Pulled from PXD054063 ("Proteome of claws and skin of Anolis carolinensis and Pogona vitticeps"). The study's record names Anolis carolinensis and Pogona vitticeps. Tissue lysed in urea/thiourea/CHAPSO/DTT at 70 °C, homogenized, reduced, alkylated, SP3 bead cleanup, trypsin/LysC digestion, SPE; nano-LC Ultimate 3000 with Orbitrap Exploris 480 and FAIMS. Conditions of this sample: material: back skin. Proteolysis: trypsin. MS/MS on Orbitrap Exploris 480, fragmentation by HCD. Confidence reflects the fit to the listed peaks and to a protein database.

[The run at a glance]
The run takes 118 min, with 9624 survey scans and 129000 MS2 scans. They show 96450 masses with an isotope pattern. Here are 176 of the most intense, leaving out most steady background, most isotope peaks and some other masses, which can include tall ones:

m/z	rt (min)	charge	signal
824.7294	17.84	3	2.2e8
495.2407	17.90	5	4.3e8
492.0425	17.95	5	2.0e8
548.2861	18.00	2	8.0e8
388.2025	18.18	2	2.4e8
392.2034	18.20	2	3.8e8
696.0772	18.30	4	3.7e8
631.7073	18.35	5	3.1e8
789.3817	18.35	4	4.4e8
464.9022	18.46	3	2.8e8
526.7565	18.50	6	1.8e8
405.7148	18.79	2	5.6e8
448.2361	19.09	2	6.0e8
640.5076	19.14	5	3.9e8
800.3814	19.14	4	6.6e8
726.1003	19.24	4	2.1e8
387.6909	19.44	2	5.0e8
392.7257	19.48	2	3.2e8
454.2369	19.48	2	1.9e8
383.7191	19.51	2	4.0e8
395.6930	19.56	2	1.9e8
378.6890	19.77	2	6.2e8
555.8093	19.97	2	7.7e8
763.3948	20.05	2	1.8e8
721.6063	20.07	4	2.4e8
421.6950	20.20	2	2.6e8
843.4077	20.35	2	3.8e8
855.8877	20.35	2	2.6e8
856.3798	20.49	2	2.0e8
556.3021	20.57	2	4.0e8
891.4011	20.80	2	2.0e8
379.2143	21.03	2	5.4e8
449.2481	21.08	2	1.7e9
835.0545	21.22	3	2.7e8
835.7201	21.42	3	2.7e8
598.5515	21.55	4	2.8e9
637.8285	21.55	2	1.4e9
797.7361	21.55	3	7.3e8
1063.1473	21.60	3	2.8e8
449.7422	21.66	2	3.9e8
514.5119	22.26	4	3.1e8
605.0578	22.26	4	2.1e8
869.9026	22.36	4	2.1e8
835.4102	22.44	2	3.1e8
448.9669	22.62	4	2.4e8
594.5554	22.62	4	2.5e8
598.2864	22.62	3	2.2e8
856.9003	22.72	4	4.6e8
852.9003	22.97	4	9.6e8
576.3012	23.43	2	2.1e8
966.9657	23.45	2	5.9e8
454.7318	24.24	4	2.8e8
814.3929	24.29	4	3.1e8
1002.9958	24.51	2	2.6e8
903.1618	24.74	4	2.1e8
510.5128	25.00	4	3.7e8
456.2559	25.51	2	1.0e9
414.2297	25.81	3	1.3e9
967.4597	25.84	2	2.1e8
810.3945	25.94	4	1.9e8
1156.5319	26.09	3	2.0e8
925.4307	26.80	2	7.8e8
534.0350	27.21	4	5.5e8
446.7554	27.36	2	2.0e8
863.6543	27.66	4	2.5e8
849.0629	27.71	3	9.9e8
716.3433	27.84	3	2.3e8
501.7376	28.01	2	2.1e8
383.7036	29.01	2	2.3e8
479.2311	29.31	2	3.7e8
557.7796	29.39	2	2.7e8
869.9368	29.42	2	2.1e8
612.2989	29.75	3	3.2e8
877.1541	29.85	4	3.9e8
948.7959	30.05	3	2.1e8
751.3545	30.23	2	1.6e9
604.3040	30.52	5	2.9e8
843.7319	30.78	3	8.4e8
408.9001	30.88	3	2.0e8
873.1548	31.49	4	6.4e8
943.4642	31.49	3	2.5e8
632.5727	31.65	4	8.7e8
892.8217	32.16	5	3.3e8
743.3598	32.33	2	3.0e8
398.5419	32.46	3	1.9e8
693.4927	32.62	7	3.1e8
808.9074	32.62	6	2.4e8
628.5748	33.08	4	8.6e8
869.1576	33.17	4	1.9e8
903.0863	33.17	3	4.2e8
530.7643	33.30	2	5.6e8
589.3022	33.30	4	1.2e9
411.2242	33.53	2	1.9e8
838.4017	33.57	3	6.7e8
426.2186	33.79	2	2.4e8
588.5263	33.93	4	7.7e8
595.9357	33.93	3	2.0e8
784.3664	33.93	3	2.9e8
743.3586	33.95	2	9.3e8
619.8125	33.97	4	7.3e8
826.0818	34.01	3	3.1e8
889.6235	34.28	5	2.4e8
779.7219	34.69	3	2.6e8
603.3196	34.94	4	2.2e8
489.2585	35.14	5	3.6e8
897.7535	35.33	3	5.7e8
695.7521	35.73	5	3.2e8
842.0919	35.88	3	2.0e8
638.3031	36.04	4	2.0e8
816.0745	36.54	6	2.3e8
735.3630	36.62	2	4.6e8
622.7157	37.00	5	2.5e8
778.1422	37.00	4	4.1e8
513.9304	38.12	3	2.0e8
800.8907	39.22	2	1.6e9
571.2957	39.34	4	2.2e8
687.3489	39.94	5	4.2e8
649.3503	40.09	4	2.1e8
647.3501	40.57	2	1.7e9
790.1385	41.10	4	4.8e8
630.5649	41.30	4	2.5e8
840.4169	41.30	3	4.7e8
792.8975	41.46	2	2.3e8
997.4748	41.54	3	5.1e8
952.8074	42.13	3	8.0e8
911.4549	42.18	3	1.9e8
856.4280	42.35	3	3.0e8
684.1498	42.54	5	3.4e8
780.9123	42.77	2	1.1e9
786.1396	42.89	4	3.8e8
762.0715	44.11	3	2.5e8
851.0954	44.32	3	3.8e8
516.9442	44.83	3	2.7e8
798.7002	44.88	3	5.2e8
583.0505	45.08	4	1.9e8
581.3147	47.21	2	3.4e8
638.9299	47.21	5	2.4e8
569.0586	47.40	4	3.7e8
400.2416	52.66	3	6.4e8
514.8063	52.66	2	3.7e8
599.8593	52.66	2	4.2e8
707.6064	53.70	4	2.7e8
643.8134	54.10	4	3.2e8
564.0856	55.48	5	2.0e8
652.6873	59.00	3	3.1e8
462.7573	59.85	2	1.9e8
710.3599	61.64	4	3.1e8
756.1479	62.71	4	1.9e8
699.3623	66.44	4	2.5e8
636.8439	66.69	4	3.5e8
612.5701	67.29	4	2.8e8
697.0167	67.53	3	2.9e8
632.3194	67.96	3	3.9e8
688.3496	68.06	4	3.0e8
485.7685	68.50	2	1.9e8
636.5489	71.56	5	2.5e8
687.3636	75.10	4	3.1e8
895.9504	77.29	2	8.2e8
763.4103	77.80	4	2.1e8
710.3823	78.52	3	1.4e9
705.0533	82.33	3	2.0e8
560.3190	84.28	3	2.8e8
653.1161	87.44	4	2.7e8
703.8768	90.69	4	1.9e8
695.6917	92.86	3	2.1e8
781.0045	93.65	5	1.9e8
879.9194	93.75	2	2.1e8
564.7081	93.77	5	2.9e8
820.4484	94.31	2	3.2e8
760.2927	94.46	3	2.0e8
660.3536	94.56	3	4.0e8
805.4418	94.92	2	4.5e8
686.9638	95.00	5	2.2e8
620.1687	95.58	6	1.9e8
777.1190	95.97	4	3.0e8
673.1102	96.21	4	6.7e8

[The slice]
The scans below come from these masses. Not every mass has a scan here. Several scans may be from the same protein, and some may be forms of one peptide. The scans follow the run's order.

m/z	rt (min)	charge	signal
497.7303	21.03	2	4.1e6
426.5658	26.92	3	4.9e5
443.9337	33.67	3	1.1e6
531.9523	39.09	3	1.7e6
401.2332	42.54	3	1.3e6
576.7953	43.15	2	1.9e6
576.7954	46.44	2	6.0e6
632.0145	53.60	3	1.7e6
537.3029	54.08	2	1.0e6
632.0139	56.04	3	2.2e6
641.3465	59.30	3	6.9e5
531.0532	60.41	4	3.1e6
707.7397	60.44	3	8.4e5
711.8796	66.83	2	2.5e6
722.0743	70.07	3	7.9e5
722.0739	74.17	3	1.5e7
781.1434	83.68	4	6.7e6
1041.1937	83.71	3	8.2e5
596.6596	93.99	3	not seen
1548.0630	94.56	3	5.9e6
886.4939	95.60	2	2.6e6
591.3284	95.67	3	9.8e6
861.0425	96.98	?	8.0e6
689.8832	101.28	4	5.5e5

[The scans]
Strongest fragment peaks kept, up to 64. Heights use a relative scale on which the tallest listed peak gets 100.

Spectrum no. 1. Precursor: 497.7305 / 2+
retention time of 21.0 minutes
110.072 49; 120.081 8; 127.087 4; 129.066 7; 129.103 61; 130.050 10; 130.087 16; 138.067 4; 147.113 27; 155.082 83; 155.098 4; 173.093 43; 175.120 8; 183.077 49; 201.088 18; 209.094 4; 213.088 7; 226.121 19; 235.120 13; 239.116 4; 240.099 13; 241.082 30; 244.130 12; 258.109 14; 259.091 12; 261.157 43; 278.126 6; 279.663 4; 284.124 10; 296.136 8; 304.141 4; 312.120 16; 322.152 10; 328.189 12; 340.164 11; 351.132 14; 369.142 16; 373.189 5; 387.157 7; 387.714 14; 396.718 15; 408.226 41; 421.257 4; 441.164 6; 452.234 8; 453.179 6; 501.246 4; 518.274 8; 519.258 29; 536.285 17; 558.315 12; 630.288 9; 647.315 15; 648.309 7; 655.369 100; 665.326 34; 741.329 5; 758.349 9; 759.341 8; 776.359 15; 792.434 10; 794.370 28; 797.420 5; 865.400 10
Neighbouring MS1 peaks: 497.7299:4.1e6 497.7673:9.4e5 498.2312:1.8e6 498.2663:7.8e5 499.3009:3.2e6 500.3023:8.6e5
Fragment ions: 147.113 y1 +K, 261.157 y2 +N, 408.226 y3 +F, 536.285 y4 +Q, 665.326 y5 +E, 794.370 y6 +E, 865.400 y7 +A, 201.088 b2 +EA, 129.103 y1-H2O, 130.087 y1-NH3, 244.130 y2-NH3, 518.274 y4-H2O, 519.258 y4-NH3, 647.315 y5-H2O, 776.359 y6-H2O, 183.077 b2-H2O, 312.120 b3-H2O, 441.164 b4-H2O, 173.093 a2, 120.081 F immonium
Candidates: {"EAEEQFNK": 0.99}

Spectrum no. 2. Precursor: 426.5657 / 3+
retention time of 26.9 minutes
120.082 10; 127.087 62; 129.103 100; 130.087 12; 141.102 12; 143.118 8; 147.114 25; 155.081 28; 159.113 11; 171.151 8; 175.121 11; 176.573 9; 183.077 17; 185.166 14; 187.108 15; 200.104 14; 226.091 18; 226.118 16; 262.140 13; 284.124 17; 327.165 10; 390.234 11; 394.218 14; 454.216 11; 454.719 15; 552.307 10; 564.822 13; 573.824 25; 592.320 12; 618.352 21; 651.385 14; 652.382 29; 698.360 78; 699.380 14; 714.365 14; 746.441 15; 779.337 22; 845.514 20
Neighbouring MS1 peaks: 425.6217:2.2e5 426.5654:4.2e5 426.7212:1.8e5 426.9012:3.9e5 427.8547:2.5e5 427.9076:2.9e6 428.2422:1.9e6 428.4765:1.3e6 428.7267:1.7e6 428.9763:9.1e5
Fragment ions: 147.114 y1 +K, 262.140 y2 +D, 390.234 y3 +K, 618.352 y5 +DI, 746.441 y6 +K, 845.514 y7 +V, 573.824 y10 2+ +DSV, 129.103 y1-H2O, 130.087 y1-NH3, 187.108 y3-NH3 2+, 564.822 y10-H2O 2+
Candidates: {"MDSVVKDIKDK": 0.98}

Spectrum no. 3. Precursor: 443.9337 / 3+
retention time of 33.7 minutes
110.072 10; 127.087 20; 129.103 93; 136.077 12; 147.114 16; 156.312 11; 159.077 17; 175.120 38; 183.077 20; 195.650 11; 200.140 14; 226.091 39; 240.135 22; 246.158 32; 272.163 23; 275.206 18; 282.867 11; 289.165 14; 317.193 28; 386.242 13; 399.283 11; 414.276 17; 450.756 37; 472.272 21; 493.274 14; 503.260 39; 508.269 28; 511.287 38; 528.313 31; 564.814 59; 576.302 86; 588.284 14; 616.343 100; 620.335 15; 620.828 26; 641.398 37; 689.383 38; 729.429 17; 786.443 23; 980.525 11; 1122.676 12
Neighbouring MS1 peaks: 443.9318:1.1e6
Fragment ions: 147.114 y1 +K, 275.206 y2 +K, 576.302 y5 +GDE, 689.383 y6 +L, 200.140 b2 +KA, 414.276 b4 +TI, 528.313 b5 +N, 641.398 b6 +L, 129.103 y1-H2O, 386.242 y3-H2O, 511.287 b5-NH3
Candidates: {"KATINLLGDEKK": 0.99}

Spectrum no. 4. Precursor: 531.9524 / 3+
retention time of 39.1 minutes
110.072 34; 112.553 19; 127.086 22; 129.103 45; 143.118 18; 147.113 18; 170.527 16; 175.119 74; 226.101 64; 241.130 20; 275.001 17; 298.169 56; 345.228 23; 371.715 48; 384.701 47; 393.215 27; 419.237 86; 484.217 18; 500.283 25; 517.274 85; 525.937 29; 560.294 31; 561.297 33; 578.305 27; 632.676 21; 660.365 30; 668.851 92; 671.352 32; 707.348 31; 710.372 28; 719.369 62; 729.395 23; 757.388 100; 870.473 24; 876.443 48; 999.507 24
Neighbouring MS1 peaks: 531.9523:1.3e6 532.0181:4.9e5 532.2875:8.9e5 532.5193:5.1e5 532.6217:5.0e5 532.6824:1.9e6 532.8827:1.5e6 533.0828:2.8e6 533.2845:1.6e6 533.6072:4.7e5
Fragment ions: 175.119 y1 +R, 298.169 y4 2+ +TYR, 419.237 y6 2+ +IE, 668.851 y10 2+, 500.283 b4, 757.388 b6 +QE, 870.473 b7 +I, 999.507 b8 +E, 710.372 b11 2+ +TYR, 578.305 y4-NH3, 707.348 y5-NH3, 241.130 b2-NH3, 729.395 a6, 525.937 parent-H2O 3+
Candidates: {"TRLEQEIETYRR": 0.95}

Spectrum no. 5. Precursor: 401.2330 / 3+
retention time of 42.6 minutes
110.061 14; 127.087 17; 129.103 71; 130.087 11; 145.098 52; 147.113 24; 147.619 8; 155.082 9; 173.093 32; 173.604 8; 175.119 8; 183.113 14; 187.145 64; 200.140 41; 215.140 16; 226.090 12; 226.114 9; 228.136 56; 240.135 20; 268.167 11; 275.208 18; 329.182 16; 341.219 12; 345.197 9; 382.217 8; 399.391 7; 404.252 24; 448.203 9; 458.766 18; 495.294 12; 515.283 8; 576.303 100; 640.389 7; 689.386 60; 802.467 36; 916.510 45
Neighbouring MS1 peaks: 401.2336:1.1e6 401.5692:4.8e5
Against scan 3, the neutral mass is about 128.10 Da lighter. Shared peaks include that scan's y1, y2, y5 and y6.
Fragment ions: 147.113 y1 +K, 275.208 y2 +K, 404.252 y3 +E, 576.303 y5 +GD, 689.386 y6 +L, 345.197 y6 2+, 802.467 y7 +L, 916.510 y8 +N, 458.766 y8 2+, 173.093 b2 +AT, 129.103 y1-H2O, 130.087 y1-NH3, 155.082 b2-H2O, 268.167 b3-H2O, 495.294 b5-H2O, 145.098 a2, 187.145 int. TI-CO, 200.140 int. IN-CO, 215.140 int. TI, 228.136 int. IN, 329.182 int. TIN, 341.219 int. INL
Candidates: {"ATINLLGDEKK": 0.99}

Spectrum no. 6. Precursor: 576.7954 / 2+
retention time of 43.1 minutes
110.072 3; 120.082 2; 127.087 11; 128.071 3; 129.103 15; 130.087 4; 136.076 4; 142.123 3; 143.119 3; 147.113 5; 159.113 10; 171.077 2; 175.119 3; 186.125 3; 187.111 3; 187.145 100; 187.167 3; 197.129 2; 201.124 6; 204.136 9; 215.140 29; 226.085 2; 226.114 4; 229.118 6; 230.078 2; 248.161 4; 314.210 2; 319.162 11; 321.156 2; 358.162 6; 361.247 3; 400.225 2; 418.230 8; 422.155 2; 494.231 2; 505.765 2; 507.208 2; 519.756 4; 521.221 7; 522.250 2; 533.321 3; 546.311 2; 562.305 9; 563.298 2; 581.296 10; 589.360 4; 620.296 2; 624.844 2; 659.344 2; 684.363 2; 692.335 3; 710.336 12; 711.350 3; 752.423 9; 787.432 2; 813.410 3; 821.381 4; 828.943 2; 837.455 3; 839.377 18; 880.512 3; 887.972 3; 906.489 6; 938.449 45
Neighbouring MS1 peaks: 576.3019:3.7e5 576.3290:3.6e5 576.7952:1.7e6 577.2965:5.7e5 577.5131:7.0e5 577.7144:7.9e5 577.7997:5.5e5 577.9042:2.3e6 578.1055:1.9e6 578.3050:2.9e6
Fragment ions: 147.113 y1 +K, 204.136 y2 +G, 319.162 y3 +D, 418.230 y4 +V, 581.296 y5 +Y, 710.336 y6 +E, 839.377 y7 +E, 938.449 y8 +V, 215.140 b2 +TI, 314.210 b3 +V, 129.103 y1-H2O, 130.087 y1-NH3, 186.125 y2-H2O, 187.111 y2-NH3, 400.225 y4-H2O, 692.335 y6-H2O, 821.381 y7-H2O, 197.129 b2-H2O, 187.145 a2, 201.124 int. VE-CO, 229.118 int. VE, 358.162 int. VEE, 422.155 int. EEY, 507.208 int. EYVD, 136.076 Y immonium
Candidates: {"TIVEEYVDGK": 0.99}

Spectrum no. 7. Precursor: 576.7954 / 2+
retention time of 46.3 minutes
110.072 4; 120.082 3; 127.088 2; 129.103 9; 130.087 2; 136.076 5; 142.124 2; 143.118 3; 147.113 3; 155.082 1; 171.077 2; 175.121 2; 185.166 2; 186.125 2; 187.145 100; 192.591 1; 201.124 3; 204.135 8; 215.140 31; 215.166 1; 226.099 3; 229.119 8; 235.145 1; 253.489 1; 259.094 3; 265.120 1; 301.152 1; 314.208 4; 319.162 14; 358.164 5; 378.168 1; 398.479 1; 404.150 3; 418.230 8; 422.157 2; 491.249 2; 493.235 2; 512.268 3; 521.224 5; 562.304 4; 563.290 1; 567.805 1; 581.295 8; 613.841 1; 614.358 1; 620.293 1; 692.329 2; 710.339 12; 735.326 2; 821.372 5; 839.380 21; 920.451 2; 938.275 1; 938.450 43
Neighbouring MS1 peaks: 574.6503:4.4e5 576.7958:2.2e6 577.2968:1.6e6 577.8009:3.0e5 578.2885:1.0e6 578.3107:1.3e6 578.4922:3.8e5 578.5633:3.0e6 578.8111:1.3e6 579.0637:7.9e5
Same precursor as scan 6, but 3 min later. Recurring here: scan 6's y1, y2, y3, y4, y5, y6, y7 and y8.
Fragment ions: 147.113 y1 +K, 204.135 y2 +G, 319.162 y3 +D, 418.230 y4 +V, 581.295 y5 +Y, 710.339 y6 +E, 839.380 y7 +E, 938.450 y8 +V, 215.140 b2 +TI, 314.208 b3 +V, 129.103 y1-H2O, 130.087 y1-NH3, 186.125 y2-H2O, 301.152 y3-H2O, 563.290 y5-H2O, 692.329 y6-H2O, 821.372 y7-H2O, 187.145 a2, 201.124 int. VE-CO, 229.119 int. VE, 259.094 int. EE, 358.164 int. VEE, 378.168 int. YVD, 422.157 int. EEY, 521.224 int. VEEY, 136.076 Y immonium
Candidates: {"TIVEEYVDGK": 0.99}

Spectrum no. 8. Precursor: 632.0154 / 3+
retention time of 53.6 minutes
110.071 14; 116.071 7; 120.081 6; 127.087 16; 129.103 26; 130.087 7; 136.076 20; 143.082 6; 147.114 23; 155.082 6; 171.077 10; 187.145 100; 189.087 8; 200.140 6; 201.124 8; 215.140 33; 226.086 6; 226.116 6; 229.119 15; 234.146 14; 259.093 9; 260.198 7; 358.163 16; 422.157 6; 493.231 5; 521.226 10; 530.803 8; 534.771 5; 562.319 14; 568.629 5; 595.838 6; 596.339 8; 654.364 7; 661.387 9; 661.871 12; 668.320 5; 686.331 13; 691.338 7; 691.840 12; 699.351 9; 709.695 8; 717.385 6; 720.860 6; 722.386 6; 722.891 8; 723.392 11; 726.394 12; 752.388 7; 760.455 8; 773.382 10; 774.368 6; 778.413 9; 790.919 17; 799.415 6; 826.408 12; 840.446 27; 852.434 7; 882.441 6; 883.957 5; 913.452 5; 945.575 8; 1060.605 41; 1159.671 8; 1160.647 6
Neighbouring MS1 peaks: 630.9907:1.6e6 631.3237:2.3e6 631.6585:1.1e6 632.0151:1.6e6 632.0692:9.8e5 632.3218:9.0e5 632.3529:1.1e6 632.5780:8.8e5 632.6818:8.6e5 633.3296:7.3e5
Against scan 6, this peptide measures about 741.45 Da heavier. The peaks in common include scan 6's b2 and y1. Moved by the same mass: scan 6's y2 to 945.575 (y9 here), y3 to 1060.605 (y10 here), y4 to 1159.671 (y11 here).
Fragment ions: 147.114 y1 +K, 260.198 y2 +I, 562.319 y5 +SSQ, 661.387 y6 +V, 760.455 y7 +V, 945.575 y9 +GK, 1060.605 y10 +D, 530.803 y10 2+, 1159.671 y11 +V, 661.871 y12 2+ +Y, 726.394 y13 2+ +E, 790.919 y14 2+ +E, 840.446 y15 2+ +V, 215.140 b2 +TI, 129.103 y1-H2O, 130.087 y1-NH3, 717.385 y13-H2O 2+, 187.145 a2, 201.124 int. VE-CO, 229.119 int. VE, 259.093 int. EE, 358.163 int. VEE, 422.157 int. EEY, 521.226 int. VEEY, 136.076 Y immonium
Candidates: {"TIVEEYVDGKVVSSQIK": 0.99}

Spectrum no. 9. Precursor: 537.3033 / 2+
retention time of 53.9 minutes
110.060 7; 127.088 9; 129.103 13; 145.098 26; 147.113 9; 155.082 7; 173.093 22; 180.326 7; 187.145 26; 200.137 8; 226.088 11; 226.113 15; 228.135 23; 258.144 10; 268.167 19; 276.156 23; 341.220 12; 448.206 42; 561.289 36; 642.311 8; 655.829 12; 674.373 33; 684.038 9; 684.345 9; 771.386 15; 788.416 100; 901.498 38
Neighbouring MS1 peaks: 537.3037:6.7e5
Against scan 5, this peptide measures about 128.09 Da lighter. Recurring here: scan 5's b2 and y1. Moved by the same mass: that scan's y5 to 448.206 (y4 here), y6 to 561.289 (y5 here), y7 to 674.373 (y6 here), y8 to 788.416 (y7 here).
Fragment ions: 147.113 y1 +K, 276.156 y2 +E, 448.206 y4 +GD, 561.289 y5 +L, 674.373 y6 +L, 788.416 y7 +N, 901.498 y8 +I, 173.093 b2 +AT, 129.103 y1-H2O, 258.144 y2-H2O, 771.386 y7-NH3, 155.082 b2-H2O, 268.167 b3-H2O, 145.098 a2, 228.135 int. IN, 341.220 int. INL
Candidates: {"ATINLLGDEK": 0.90}

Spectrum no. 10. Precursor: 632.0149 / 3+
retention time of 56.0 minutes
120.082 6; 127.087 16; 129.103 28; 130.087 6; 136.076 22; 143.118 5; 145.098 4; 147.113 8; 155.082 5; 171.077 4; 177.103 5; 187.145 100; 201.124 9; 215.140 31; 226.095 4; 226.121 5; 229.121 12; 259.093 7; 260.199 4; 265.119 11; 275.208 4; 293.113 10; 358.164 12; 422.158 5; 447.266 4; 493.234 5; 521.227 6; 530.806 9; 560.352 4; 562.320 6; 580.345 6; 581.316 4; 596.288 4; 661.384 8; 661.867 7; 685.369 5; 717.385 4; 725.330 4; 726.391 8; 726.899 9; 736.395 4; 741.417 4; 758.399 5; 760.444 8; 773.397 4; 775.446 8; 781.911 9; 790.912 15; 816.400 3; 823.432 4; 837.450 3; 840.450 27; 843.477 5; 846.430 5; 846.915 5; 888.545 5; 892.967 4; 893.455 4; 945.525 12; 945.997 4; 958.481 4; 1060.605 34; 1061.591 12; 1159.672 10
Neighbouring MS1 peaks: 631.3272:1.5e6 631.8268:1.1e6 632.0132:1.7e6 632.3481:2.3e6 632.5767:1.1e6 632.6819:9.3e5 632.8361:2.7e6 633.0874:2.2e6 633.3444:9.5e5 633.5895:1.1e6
Same precursor as scan 8, but 2 min later. The peaks in common include scan 8's y6, y10, y10 2+, y11, y12 2+, y13 2+, y14 2+ and y15 2+.
Fragment ions: 147.113 y1 +K, 260.199 y2 +I, 562.320 y5 +SSQ, 661.384 y6 +V, 888.545 y8 +KV, 1060.605 y10 +DG, 530.806 y10 2+, 1159.672 y11 +V, 580.345 y11 2+, 661.867 y12 2+ +Y, 726.391 y13 2+ +E, 790.912 y14 2+ +E, 840.450 y15 2+ +V, 215.140 b2 +TI, 129.103 y1-H2O, 130.087 y1-NH3, 717.385 y13-H2O 2+, 781.911 y14-H2O 2+, 187.145 a2, 201.124 int. VE-CO, 229.121 int. VE, 259.093 int. EE, 265.119 int. EY-CO, 293.113 int. EY, 358.164 int. VEE, 422.158 int. EEY, 521.227 int. VEEY, 136.076 Y immonium, 726.899 y13 2+ 13C
Candidates: {"TIVEEYVDGKVVSSQIK": 0.99}

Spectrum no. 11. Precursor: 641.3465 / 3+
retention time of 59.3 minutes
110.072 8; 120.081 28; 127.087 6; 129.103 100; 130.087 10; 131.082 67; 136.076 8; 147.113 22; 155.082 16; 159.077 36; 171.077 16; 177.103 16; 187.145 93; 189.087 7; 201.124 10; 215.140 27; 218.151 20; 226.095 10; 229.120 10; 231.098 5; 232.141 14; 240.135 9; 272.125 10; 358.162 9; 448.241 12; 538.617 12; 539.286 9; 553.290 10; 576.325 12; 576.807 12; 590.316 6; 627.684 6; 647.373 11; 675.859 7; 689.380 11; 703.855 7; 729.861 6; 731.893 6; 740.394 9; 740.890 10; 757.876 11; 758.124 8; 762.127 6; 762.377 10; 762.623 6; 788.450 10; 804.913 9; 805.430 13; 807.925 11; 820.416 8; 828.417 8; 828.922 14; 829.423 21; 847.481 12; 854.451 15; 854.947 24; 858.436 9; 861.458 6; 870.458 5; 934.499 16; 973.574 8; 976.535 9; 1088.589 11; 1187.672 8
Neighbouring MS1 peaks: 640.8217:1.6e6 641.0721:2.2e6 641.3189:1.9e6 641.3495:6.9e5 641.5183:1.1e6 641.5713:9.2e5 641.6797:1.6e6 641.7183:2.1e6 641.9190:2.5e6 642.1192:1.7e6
Fragment ions: 147.113 y1 +K, 590.316 y5, 689.380 y6 +V, 788.450 y7 +V, 973.574 y9 +GK, 1088.589 y10 +D, 1187.672 y11 +V, 675.859 y12 2+ +Y, 740.394 y13 2+ +E, 804.913 y14 2+ +E, 854.451 y15 2+ +V, 215.140 b2 +TI, 129.103 y1-H2O, 130.087 y1-NH3, 187.145 a2, 272.125 int. VDG, 358.162 int. VEE, 136.076 Y immonium, 740.890 y13 2+ 13C, 854.947 y15 2+ 13C
Candidates: {"TIVEEYVDGKVVS[Formyl]SQIK": 0.45, "TIVEEYVDGKVVSS[Formyl]QIK": 0.45}
Localization is not certain.

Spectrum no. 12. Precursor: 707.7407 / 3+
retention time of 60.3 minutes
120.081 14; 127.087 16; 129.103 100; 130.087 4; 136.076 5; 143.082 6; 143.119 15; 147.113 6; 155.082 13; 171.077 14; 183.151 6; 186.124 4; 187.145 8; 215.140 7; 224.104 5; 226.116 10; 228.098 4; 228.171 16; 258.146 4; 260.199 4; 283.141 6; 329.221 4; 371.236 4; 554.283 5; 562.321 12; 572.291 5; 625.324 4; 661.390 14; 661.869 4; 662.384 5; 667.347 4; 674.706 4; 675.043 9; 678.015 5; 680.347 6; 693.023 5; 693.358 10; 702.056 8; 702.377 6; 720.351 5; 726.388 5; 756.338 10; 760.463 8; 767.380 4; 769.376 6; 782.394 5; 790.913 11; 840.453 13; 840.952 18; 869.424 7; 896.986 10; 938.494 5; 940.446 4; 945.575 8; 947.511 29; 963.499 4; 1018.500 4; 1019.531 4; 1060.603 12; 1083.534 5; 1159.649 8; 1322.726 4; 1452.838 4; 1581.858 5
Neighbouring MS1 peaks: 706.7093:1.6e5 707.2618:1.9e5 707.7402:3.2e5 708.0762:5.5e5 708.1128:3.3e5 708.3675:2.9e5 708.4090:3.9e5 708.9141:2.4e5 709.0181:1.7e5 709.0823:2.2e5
Relative to scan 8, the neutral mass is about 227.18 Da heavier. The peaks in common include scan 8's y7, y9, y10, y11, y12 2+, y13 2+, y14 2+ and y15 2+.
Fragment ions: 147.113 y1 +K, 260.199 y2 +I, 562.321 y5 +SSQ, 661.390 y6 +V, 760.463 y7 +V, 945.575 y9 +GK, 1060.603 y10 +D, 1159.649 y11 +V, 1322.726 y12 +Y, 661.869 y12 2+, 726.388 y13 2+ +E, 790.913 y14 2+ +E, 840.453 y15 2+ +V, 896.986 y16 2+ +I, 947.511 y17 2+ +T, 228.171 b2 +VK, 329.221 b3 +T, 129.103 y1-H2O, 130.087 y1-NH3, 371.236 y3-NH3, 782.394 y14-NH3 2+, 938.494 y17-H2O 2+, 702.056 parent-NH3 3+, 136.076 Y immonium, 840.952 y15 2+ 13C
Candidates: {"VKTIVEEYVDGKVVSSQIK": 0.90}

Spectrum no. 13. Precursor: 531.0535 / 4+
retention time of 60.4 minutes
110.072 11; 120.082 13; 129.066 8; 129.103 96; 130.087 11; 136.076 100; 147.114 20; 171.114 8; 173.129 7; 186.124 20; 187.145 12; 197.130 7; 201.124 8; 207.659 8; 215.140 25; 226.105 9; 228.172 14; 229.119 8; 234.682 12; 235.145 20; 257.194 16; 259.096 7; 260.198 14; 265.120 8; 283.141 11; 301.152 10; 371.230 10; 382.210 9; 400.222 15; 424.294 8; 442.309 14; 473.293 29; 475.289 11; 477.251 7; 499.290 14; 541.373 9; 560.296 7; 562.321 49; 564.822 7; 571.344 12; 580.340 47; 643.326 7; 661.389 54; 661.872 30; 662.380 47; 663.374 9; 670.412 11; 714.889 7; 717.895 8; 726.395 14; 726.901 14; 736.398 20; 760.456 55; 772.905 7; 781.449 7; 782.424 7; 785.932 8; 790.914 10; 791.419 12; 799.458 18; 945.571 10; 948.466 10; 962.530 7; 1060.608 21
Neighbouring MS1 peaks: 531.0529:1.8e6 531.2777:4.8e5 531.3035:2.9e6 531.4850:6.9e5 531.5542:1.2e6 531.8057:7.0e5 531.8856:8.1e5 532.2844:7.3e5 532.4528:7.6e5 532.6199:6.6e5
The same neutral mass as scan 12, at another charge and at about the same time. The peaks in common include scan 12's y5, y6, y7, y9, y10, y12 2+, y13 2+ and y14 2+.
Fragment ions: 147.114 y1 +K, 260.198 y2 +I, 475.289 y4 +SQ, 562.321 y5 +S, 661.389 y6 +V, 760.456 y7 +V, 945.571 y9 +GK, 473.293 y9 2+, 1060.608 y10 +D, 580.340 y11 2+ +V, 661.872 y12 2+ +Y, 726.395 y13 2+ +E, 790.914 y14 2+ +E, 228.172 b2 +VK, 442.309 b4 +TI, 541.373 b5 +V, 670.412 b6 +E, 799.458 b7 +E, 962.530 b8 +Y, 129.103 y1-H2O, 130.087 y1-NH3, 371.230 y3-NH3, 424.294 b4-H2O, 781.449 b7-H2O, 782.424 b7-NH3, 186.124 int. GK, 187.145 int. TI-CO, 197.130 int. TI-H2O, 201.124 int. VE-CO, 215.140 int. TI, 229.119 int. VE, 259.096 int. EE, 301.152 int. DGK, 400.222 int. VDGK, 136.076 Y immonium, 726.901 y13 2+ 13C, 791.419 y14 2+ 13C
Candidates: {"VKTIVEEYVDGKVVSSQIK": 0.99}

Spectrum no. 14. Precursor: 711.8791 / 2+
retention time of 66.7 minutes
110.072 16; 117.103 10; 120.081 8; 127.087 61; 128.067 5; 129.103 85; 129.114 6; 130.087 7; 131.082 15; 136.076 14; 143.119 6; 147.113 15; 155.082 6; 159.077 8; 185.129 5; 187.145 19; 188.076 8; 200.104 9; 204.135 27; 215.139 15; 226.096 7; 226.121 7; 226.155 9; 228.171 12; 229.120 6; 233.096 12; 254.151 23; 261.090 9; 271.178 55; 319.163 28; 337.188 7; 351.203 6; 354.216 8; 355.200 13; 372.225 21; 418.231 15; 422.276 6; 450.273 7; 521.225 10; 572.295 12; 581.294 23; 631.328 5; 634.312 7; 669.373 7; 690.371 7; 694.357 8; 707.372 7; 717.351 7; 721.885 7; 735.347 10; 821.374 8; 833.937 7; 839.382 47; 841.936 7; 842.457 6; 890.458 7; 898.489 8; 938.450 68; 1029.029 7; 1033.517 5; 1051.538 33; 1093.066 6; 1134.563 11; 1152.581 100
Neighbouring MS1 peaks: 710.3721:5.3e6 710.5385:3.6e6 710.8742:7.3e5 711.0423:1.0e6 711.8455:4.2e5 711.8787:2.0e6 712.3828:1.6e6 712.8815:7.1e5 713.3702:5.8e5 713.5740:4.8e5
Against scan 6, the neutral mass is about 270.17 Da heavier. The peaks in common include that scan's y1, y2, y3, y4, y5, y7 and y8.
Fragment ions: 147.113 y1 +K, 204.135 y2 +G, 319.163 y3 +D, 418.231 y4 +V, 581.294 y5 +Y, 839.382 y7 +EE, 938.450 y8 +V, 1051.538 y9 +I, 1152.581 y10 +T, 271.178 b2 +VK[Carbamyl], 372.225 b3 +T, 842.457 b7, 129.103 y1-H2O, 130.087 y1-NH3, 821.374 y7-H2O, 1033.517 y9-H2O, 1134.563 y10-H2O, 254.151 b2-NH3, 354.216 b3-H2O, 355.200 b3-NH3, 187.145 int. TI-CO, 215.139 int. TI, 229.120 int. VE, 521.225 int. VEEY, 136.076 Y immonium
Candidates: {"VK[Carbamyl]TIVEEYVDGK": 0.90}

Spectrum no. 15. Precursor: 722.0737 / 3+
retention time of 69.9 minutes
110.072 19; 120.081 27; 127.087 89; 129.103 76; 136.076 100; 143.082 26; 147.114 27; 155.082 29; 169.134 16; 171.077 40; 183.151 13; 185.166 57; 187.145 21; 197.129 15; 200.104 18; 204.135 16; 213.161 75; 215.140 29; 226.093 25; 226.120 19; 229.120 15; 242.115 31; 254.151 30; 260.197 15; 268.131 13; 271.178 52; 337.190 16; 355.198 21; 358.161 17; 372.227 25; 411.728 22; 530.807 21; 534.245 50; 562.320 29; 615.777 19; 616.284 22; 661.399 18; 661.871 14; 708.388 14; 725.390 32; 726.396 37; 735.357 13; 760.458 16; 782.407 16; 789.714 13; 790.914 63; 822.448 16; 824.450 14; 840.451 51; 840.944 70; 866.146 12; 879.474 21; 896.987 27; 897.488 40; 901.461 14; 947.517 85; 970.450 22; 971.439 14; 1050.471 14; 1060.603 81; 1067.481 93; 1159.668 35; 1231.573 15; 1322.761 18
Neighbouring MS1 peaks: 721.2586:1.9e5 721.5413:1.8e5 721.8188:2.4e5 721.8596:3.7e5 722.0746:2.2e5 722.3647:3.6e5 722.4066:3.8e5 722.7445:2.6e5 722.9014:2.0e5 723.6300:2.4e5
Compared with scan 12, the neutral mass is about 43.00 Da heavier. The peaks in common include scan 12's y10, y11, y12 2+, y13 2+, y14 2+, y15 2+, y16 2+ and y17 2+. Shifted by that mass: that scan's b2 to 271.178, b3 to 372.227.
Fragment ions: 147.114 y1 +K, 260.197 y2 +I, 562.320 y5 +SSQ, 661.399 y6 +V, 760.458 y7 +V, 1060.603 y10 +DGK, 530.807 y10 2+, 1159.668 y11 +V, 661.871 y12 2+ +Y, 726.396 y13 2+ +E, 790.914 y14 2+ +E, 840.451 y15 2+ +V, 896.987 y16 2+ +I, 947.517 y17 2+ +T, 271.178 b2 +VK[Carbamyl], 372.227 b3 +T, 129.103 y1-H2O, 782.407 y14-NH3 2+, 254.151 b2-NH3, 127.087 b2-H2O 2+, 355.198 b3-NH3, 824.450 b7-H2O, 185.166 int. IV-CO, 187.145 int. TI-CO, 197.129 int. TI-H2O, 213.161 int. IV, 215.140 int. TI, 229.120 int. VE, 358.161 int. VEE, 136.076 Y immonium, 897.488 y16 2+ 13C
Candidates: {"VK[Carbamyl]TIVEEYVDGKVVSSQIK": 0.90}

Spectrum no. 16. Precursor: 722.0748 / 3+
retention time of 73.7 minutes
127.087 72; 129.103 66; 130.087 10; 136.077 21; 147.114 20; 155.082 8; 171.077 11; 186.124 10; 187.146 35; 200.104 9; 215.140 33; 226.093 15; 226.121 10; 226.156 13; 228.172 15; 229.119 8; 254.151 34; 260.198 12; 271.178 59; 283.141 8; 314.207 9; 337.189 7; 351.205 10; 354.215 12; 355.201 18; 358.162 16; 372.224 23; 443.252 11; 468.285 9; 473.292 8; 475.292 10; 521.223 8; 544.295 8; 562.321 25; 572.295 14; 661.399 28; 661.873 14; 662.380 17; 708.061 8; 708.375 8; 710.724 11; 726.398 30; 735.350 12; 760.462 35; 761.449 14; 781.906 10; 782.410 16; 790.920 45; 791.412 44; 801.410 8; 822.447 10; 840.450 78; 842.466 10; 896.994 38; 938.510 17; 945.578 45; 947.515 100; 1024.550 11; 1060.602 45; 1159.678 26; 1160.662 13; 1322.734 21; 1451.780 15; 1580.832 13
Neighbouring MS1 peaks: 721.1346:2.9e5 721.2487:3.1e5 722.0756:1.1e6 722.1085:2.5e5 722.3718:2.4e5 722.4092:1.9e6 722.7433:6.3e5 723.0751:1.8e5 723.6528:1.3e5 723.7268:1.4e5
Same precursor as scan 15, but 4 min later. The peaks in common include that scan's y10, y11, y12 2+, y13 2+, y14 2+, y15 2+, y16 2+ and y17 2+.
Fragment ions: 147.114 y1 +K, 260.198 y2 +I, 475.292 y4 +SQ, 562.321 y5 +S, 661.399 y6 +V, 760.462 y7 +V, 945.578 y9 +GK, 473.292 y9 2+, 1060.602 y10 +D, 1159.678 y11 +V, 1322.734 y12 +Y, 661.873 y12 2+, 1451.780 y13 +E, 726.398 y13 2+, 1580.832 y14 +E, 790.920 y14 2+, 840.450 y15 2+ +V, 896.994 y16 2+ +I, 947.515 y17 2+ +T, 271.178 b2 +VK[Carbamyl], 372.224 b3 +T, 842.466 b7, 129.103 y1-H2O, 130.087 y1-NH3, 781.906 y14-H2O 2+, 782.410 y14-NH3 2+, 938.510 y17-H2O 2+, 1024.550 y18-NH3 2+, 254.151 b2-NH3, 127.087 b2-H2O 2+, 354.215 b3-H2O, 355.201 b3-NH3, 468.285 b4-NH3, 544.295 b9-NH3 2+, 186.124 int. GK, 187.146 int. TI-CO, 215.140 int. TI, 228.172 int. KV, 229.119 int. VE, 314.207 int. TIV, 358.162 int. VEE, 443.252 int. TIVE, 136.077 Y immonium, 662.380 y12 2+ 13C
Candidates: {"VK[Carbamyl]TIVEEYVDGKVVSSQIK": 0.90}

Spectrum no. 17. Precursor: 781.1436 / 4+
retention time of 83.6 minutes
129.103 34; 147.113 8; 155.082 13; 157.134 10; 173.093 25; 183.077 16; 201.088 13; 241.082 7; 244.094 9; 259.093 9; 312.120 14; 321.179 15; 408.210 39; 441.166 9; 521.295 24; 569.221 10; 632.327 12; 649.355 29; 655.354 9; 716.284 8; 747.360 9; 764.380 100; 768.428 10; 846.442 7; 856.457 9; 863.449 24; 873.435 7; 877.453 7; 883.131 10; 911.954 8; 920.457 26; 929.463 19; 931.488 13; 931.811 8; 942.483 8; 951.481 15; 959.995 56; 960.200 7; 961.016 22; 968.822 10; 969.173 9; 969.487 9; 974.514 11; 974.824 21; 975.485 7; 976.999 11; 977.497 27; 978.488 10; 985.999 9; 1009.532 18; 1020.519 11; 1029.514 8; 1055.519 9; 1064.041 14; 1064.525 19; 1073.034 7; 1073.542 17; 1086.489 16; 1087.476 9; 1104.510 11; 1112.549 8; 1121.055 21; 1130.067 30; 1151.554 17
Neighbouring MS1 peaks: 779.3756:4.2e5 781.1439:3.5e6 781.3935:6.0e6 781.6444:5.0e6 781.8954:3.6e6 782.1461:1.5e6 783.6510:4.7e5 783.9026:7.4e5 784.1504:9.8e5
Fragment ions: 147.113 y1 +K, 321.179 y3 +SS, 408.210 y4 +S, 521.295 y5 +L, 649.355 y6 +Q, 764.380 y7 +D, 863.449 y8 +V, 977.497 y9 +N, 1064.525 y10 +S, 1151.554 y11 +S, 931.488 y17 2+, 959.995 y18 2+ +G, 1009.532 y19 2+ +V, 201.088 b2 +EA, 1104.510 b9, 929.463 b16 2+, 985.999 b17 2+ +I, 1029.514 b18 2+ +S, 1073.034 b19 2+ +S, 1130.067 b20 2+ +N, 129.103 y1-H2O, 632.327 y6-NH3, 747.360 y7-NH3, 951.481 y18-NH3 2+, 183.077 b2-H2O, 312.120 b3-H2O, 441.166 b4-H2O, 569.221 b5-H2O, 716.284 b6-H2O, 1086.489 b9-H2O, 1087.476 b9-NH3, 920.457 b16-H2O 2+, 976.999 b17-H2O 2+, 1020.519 b18-H2O 2+, 1064.041 b19-H2O 2+, 1121.055 b20-H2O 2+, 173.093 a2, 241.082 int. EE-H2O, 244.094 int. DQ, 259.093 int. EE, 1073.542 b19 2+ 13C
Candidates: {"EAEEQFNKQVGALRQEISSNVDQLSSSK": 0.99}

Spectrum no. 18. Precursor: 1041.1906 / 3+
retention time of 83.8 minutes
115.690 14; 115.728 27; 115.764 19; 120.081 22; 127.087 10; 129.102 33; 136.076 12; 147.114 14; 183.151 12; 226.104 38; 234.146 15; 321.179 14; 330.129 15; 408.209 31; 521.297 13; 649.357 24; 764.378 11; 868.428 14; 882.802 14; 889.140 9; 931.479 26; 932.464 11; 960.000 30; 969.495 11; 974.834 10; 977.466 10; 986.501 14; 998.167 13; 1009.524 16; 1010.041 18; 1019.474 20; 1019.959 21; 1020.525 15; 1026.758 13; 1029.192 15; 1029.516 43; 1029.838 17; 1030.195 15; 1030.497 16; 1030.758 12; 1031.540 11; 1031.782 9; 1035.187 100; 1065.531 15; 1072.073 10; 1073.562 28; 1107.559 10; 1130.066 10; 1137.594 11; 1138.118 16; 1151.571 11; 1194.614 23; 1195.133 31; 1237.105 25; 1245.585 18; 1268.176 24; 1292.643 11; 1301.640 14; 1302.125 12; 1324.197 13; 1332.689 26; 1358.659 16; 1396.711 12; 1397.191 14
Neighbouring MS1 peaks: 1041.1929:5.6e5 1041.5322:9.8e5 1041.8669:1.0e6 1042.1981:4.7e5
Same neutral mass as scan 17, at another charge and at about the same time. Recurring here: scan 17's y4, y5, y6, y7, y11, y17 2+, y18 2+ and y19 2+.
Fragment ions: 147.114 y1 +K, 234.146 y2 +S, 321.179 y3 +S, 408.209 y4 +S, 521.297 y5 +L, 649.357 y6 +Q, 764.378 y7 +D, 1151.571 y11, 931.479 y17 2+, 960.000 y18 2+ +G, 1009.524 y19 2+ +V, 1073.562 y20 2+ +Q, 1137.594 y21 2+ +K, 1194.614 y22 2+ +N, 1268.176 y23 2+ +F, 1396.711 y25 2+ +EQ, 998.167 y27 3+ +AE, 330.129 b3 +EAE, 1029.516 b18 2+, 1130.066 b20 2+ +SN, 1237.105 b22 2+ +VD, 129.102 y1-H2O, 1020.525 b18-H2O 2+, 1292.643 b23-NH3 2+, 1035.187 parent-H2O 3+, 120.081 F immonium
Candidates: {"EAEEQFNKQVGALRQEISSNVDQLSSSK": 0.99}

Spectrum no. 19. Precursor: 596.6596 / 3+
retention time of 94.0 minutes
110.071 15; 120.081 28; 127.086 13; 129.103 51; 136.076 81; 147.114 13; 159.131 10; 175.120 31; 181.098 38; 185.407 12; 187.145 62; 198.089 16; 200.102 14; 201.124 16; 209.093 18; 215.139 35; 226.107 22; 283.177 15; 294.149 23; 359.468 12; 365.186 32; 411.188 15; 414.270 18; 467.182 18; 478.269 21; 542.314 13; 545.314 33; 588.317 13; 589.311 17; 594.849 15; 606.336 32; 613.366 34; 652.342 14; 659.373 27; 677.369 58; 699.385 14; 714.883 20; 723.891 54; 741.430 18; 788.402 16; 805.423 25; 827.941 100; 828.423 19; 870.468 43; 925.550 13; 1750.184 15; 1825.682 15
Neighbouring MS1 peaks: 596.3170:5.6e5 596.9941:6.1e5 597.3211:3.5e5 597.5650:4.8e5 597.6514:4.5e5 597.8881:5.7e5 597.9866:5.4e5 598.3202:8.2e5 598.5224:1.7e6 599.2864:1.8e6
Fragment ions: 147.114 y1 +K, 294.149 y2 +M[Oxidation], 365.186 y3 +A, 478.269 y4 +L, 606.336 y5 +Q, 677.369 y6 +A, 805.423 y7 +Q, 215.139 b2 +TL, 870.468 b8, 129.103 y1-H2O, 414.270 y4-CH4SO, 589.311 y5-NH3, 613.366 y6-CH4SO, 741.430 y7-CH4SO, 788.402 y7-NH3, 714.883 y13-NH3 2+, 187.145 a2
Candidates: {"TLQGLELDLQAQLAM[Oxidation]K": 0.99}

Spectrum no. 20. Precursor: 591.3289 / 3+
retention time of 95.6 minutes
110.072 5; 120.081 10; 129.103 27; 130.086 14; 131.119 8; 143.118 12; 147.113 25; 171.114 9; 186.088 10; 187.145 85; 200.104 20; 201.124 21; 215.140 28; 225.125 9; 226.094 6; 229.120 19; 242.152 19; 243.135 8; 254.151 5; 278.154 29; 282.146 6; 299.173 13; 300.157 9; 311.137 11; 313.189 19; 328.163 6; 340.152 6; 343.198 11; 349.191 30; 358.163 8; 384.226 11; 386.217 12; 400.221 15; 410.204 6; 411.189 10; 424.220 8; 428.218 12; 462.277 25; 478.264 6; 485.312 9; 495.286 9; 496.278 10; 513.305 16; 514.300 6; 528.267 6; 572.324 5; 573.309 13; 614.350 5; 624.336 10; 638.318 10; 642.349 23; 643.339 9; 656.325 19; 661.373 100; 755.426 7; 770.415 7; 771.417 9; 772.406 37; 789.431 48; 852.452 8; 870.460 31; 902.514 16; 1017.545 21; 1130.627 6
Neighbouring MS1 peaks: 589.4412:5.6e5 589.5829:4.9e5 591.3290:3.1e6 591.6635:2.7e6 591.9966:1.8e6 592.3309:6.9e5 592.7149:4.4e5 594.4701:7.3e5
Against scan 19, the neutral mass is about 15.99 Da lighter. Shared peaks include scan 19's b2, b8 and y1. Moved by the same mass: scan 19's y2 to 278.154, y3 to 349.191, y4 to 462.277, y6 to 661.373, y7 to 789.431.
Fragment ions: 147.113 y1 +K, 278.154 y2 +M, 349.191 y3 +A, 462.277 y4 +L, 661.373 y6 +AQ, 789.431 y7 +Q, 902.514 y8 +L, 1017.545 y9 +D, 1130.627 y10 +L, 215.140 b2 +TL, 343.198 b3 +Q, 400.221 b4 +G, 513.305 b5 +L, 642.349 b6 +E, 755.426 b7 +L, 870.460 b8 +D, 129.103 y1-H2O, 130.086 y1-NH3, 573.309 y5-NH3, 772.406 y7-NH3, 770.415 y14-H2O 2+, 496.278 b5-NH3, 624.336 b6-H2O, 852.452 b8-H2O, 187.145 a2, 485.312 a5, 614.350 a6, 143.118 int. GL-CO, 171.114 int. GL, 186.088 int. QG, 200.104 int. QA, 201.124 int. LD-CO, 225.125 int. LE-H2O, 229.120 int. LD, 242.152 int. LQ, 243.135 int. LE, 282.146 int. GLE-H2O, 299.173 int. LQG, 300.157 int. GLE, 313.189 int. LQA, 328.163 int. QAQ, 340.152 int. ELD-H2O, 358.163 int. ELD, 384.226 int. AQLA, 428.218 int. QGLE
Candidates: {"TLQGLELDLQAQLAMK": 0.99}

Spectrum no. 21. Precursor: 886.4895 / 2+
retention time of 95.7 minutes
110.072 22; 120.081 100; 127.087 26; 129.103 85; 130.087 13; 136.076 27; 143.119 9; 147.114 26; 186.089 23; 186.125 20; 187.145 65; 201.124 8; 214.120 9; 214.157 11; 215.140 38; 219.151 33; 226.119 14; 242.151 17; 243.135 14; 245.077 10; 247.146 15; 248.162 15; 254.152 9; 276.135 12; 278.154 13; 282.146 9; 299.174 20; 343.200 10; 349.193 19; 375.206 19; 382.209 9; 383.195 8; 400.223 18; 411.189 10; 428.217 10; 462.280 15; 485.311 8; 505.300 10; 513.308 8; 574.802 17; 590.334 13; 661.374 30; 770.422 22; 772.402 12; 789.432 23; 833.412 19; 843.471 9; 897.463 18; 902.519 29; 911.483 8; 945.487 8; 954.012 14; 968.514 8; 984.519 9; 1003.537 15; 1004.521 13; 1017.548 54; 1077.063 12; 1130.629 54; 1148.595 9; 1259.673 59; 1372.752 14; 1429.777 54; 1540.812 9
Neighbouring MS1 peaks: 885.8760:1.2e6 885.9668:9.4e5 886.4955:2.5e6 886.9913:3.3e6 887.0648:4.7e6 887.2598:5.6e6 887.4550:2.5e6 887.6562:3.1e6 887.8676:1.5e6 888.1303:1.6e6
The same neutral mass as scan 20, in a different charge state and at about the same time. The peaks in common include that scan's y2, y3, y4, y6, y7, y8, y9 and y10.
Fragment ions: 147.114 y1 +K, 278.154 y2 +M, 349.193 y3 +A, 462.280 y4 +L, 590.334 y5 +Q, 661.374 y6 +A, 789.432 y7 +Q, 902.519 y8 +L, 1017.548 y9 +D, 1130.629 y10 +L, 1259.673 y11 +E, 1372.752 y12 +L, 1429.777 y13 +G, 215.140 b2 +TL, 343.200 b3 +Q, 400.223 b4 +G, 513.308 b5 +L, 129.103 y1-H2O, 130.087 y1-NH3, 772.402 y7-NH3, 1540.812 y14-NH3, 770.422 y14-H2O 2+, 382.209 b4-H2O, 383.195 b4-NH3, 187.145 a2, 485.311 a5, 186.089 int. QG, 214.157 int. LQ-CO, 242.151 int. LQ, 243.135 int. LE, 299.174 int. LQG, 428.217 int. QGLE
Candidates: {"TLQGLELDLQAQLAMK": 0.99}

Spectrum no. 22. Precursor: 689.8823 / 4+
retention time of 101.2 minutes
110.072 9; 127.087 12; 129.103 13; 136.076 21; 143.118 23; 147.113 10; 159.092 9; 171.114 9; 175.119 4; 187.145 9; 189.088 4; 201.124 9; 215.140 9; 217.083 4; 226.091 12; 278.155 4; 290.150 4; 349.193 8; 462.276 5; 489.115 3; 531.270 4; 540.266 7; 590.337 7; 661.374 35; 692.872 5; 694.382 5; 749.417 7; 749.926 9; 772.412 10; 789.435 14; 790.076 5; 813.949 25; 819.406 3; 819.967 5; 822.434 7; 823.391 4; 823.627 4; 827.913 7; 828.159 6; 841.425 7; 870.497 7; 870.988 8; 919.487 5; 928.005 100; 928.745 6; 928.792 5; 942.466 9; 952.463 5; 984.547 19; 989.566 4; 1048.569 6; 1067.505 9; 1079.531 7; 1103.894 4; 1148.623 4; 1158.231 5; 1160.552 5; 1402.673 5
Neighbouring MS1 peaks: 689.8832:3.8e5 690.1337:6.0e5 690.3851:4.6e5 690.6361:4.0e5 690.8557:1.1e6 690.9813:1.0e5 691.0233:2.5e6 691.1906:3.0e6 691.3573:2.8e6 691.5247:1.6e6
Against scan 20, this peptide measures about 984.54 Da heavier. Recurring here: scan 20's y1, y2, y3, y4, y6 and y7.
Fragment ions: 147.113 y1 +K, 278.155 y2 +M, 349.193 y3 +A, 462.276 y4 +L, 590.337 y5 +Q, 661.374 y6 +A, 789.435 y7 +Q, 217.083 b2 +SE, 813.949 b14 2+, 870.497 b15 2+ +L, 928.005 b16 2+ +D, 984.547 b17 2+ +L, 1048.569 b18 2+ +Q, 129.103 y1-H2O, 772.412 y7-NH3, 919.487 b16-NH3 2+, 189.088 a2, 143.118 int. GL-CO, 171.114 int. GL, 187.145 int. IT-CO, 215.140 int. IT
Candidates: {"SEITELRRTLQGLELDLQAQLAMK": 0.99}

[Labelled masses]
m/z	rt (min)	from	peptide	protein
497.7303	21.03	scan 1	EAEEQFNK	IF rod domain-containing protein (A0ABM5GM12)
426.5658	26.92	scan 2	MDSVVKDIKDK	REEP5
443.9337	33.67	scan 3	KATINLLGDEKK	REEP5
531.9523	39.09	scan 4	TRLEQEIETYRR	IF rod domain-containing protein (A0ABM5GM12)
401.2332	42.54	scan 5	ATINLLGDEKK	REEP5
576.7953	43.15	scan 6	TIVEEYVDGK	IF rod domain-containing protein (A0ABM5GM12)
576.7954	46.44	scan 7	TIVEEYVDGK	IF rod domain-containing protein (A0ABM5GM12)
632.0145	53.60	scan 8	TIVEEYVDGKVVSSQIK	IF rod domain-containing protein (A0ABM5GM12)
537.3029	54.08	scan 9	ATINLLGDEK	REEP5
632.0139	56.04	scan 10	TIVEEYVDGKVVSSQIK	IF rod domain-containing protein (A0ABM5GM12)
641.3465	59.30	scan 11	TIVEEYVDGKVVS[Formyl]SQIK (site uncertain)	IF rod domain-containing protein (A0ABM5GM12)
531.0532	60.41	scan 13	VKTIVEEYVDGKVVSSQIK	IF rod domain-containing protein (A0ABM5GM12)
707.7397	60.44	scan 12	VKTIVEEYVDGKVVSSQIK	IF rod domain-containing protein (A0ABM5GM12)
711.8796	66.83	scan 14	VK[Carbamyl]TIVEEYVDGK	IF rod domain-containing protein (A0ABM5GM12)
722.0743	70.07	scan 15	VK[Carbamyl]TIVEEYVDGKVVSSQIK	IF rod domain-containing protein (A0ABM5GM12)
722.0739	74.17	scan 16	VK[Carbamyl]TIVEEYVDGKVVSSQIK	IF rod domain-containing protein (A0ABM5GM12)
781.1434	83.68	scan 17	EAEEQFNKQVGALRQEISSNVDQLSSSK	IF rod domain-containing protein (A0ABM5GM12)
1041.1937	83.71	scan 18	EAEEQFNKQVGALRQEISSNVDQLSSSK	IF rod domain-containing protein (A0ABM5GM12)
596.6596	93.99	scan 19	TLQGLELDLQAQLAM[Oxidation]K	IF rod domain-containing protein (A0ABM5GM12)
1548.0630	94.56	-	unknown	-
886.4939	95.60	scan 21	TLQGLELDLQAQLAMK	IF rod domain-containing protein (A0ABM5GM12)
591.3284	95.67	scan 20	TLQGLELDLQAQLAMK	IF rod domain-containing protein (A0ABM5GM12)
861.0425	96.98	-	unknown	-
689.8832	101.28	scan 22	SEITELRRTLQGLELDLQAQLAMK	IF rod domain-containing protein (A0ABM5GM12)

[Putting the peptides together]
- Scans 1, 4, 6, 7, 8, 10, 11, 12, 13, 14, 15, 16, 17, 18, 19, 20, 21 and 22: 9 peptides of IF rod domain-containing protein (LOC110074871, A0ABM5GM12). These scans cover residues 802-853, 907-918 and 956-974 of its 982 residues.
- Scans 2, 3, 5 and 9: 4 peptides of Receptor expression-enhancing protein (REEP5, A0A6J0SH55). These scans cover residues 152-162 and 176-187 of its 189 residues.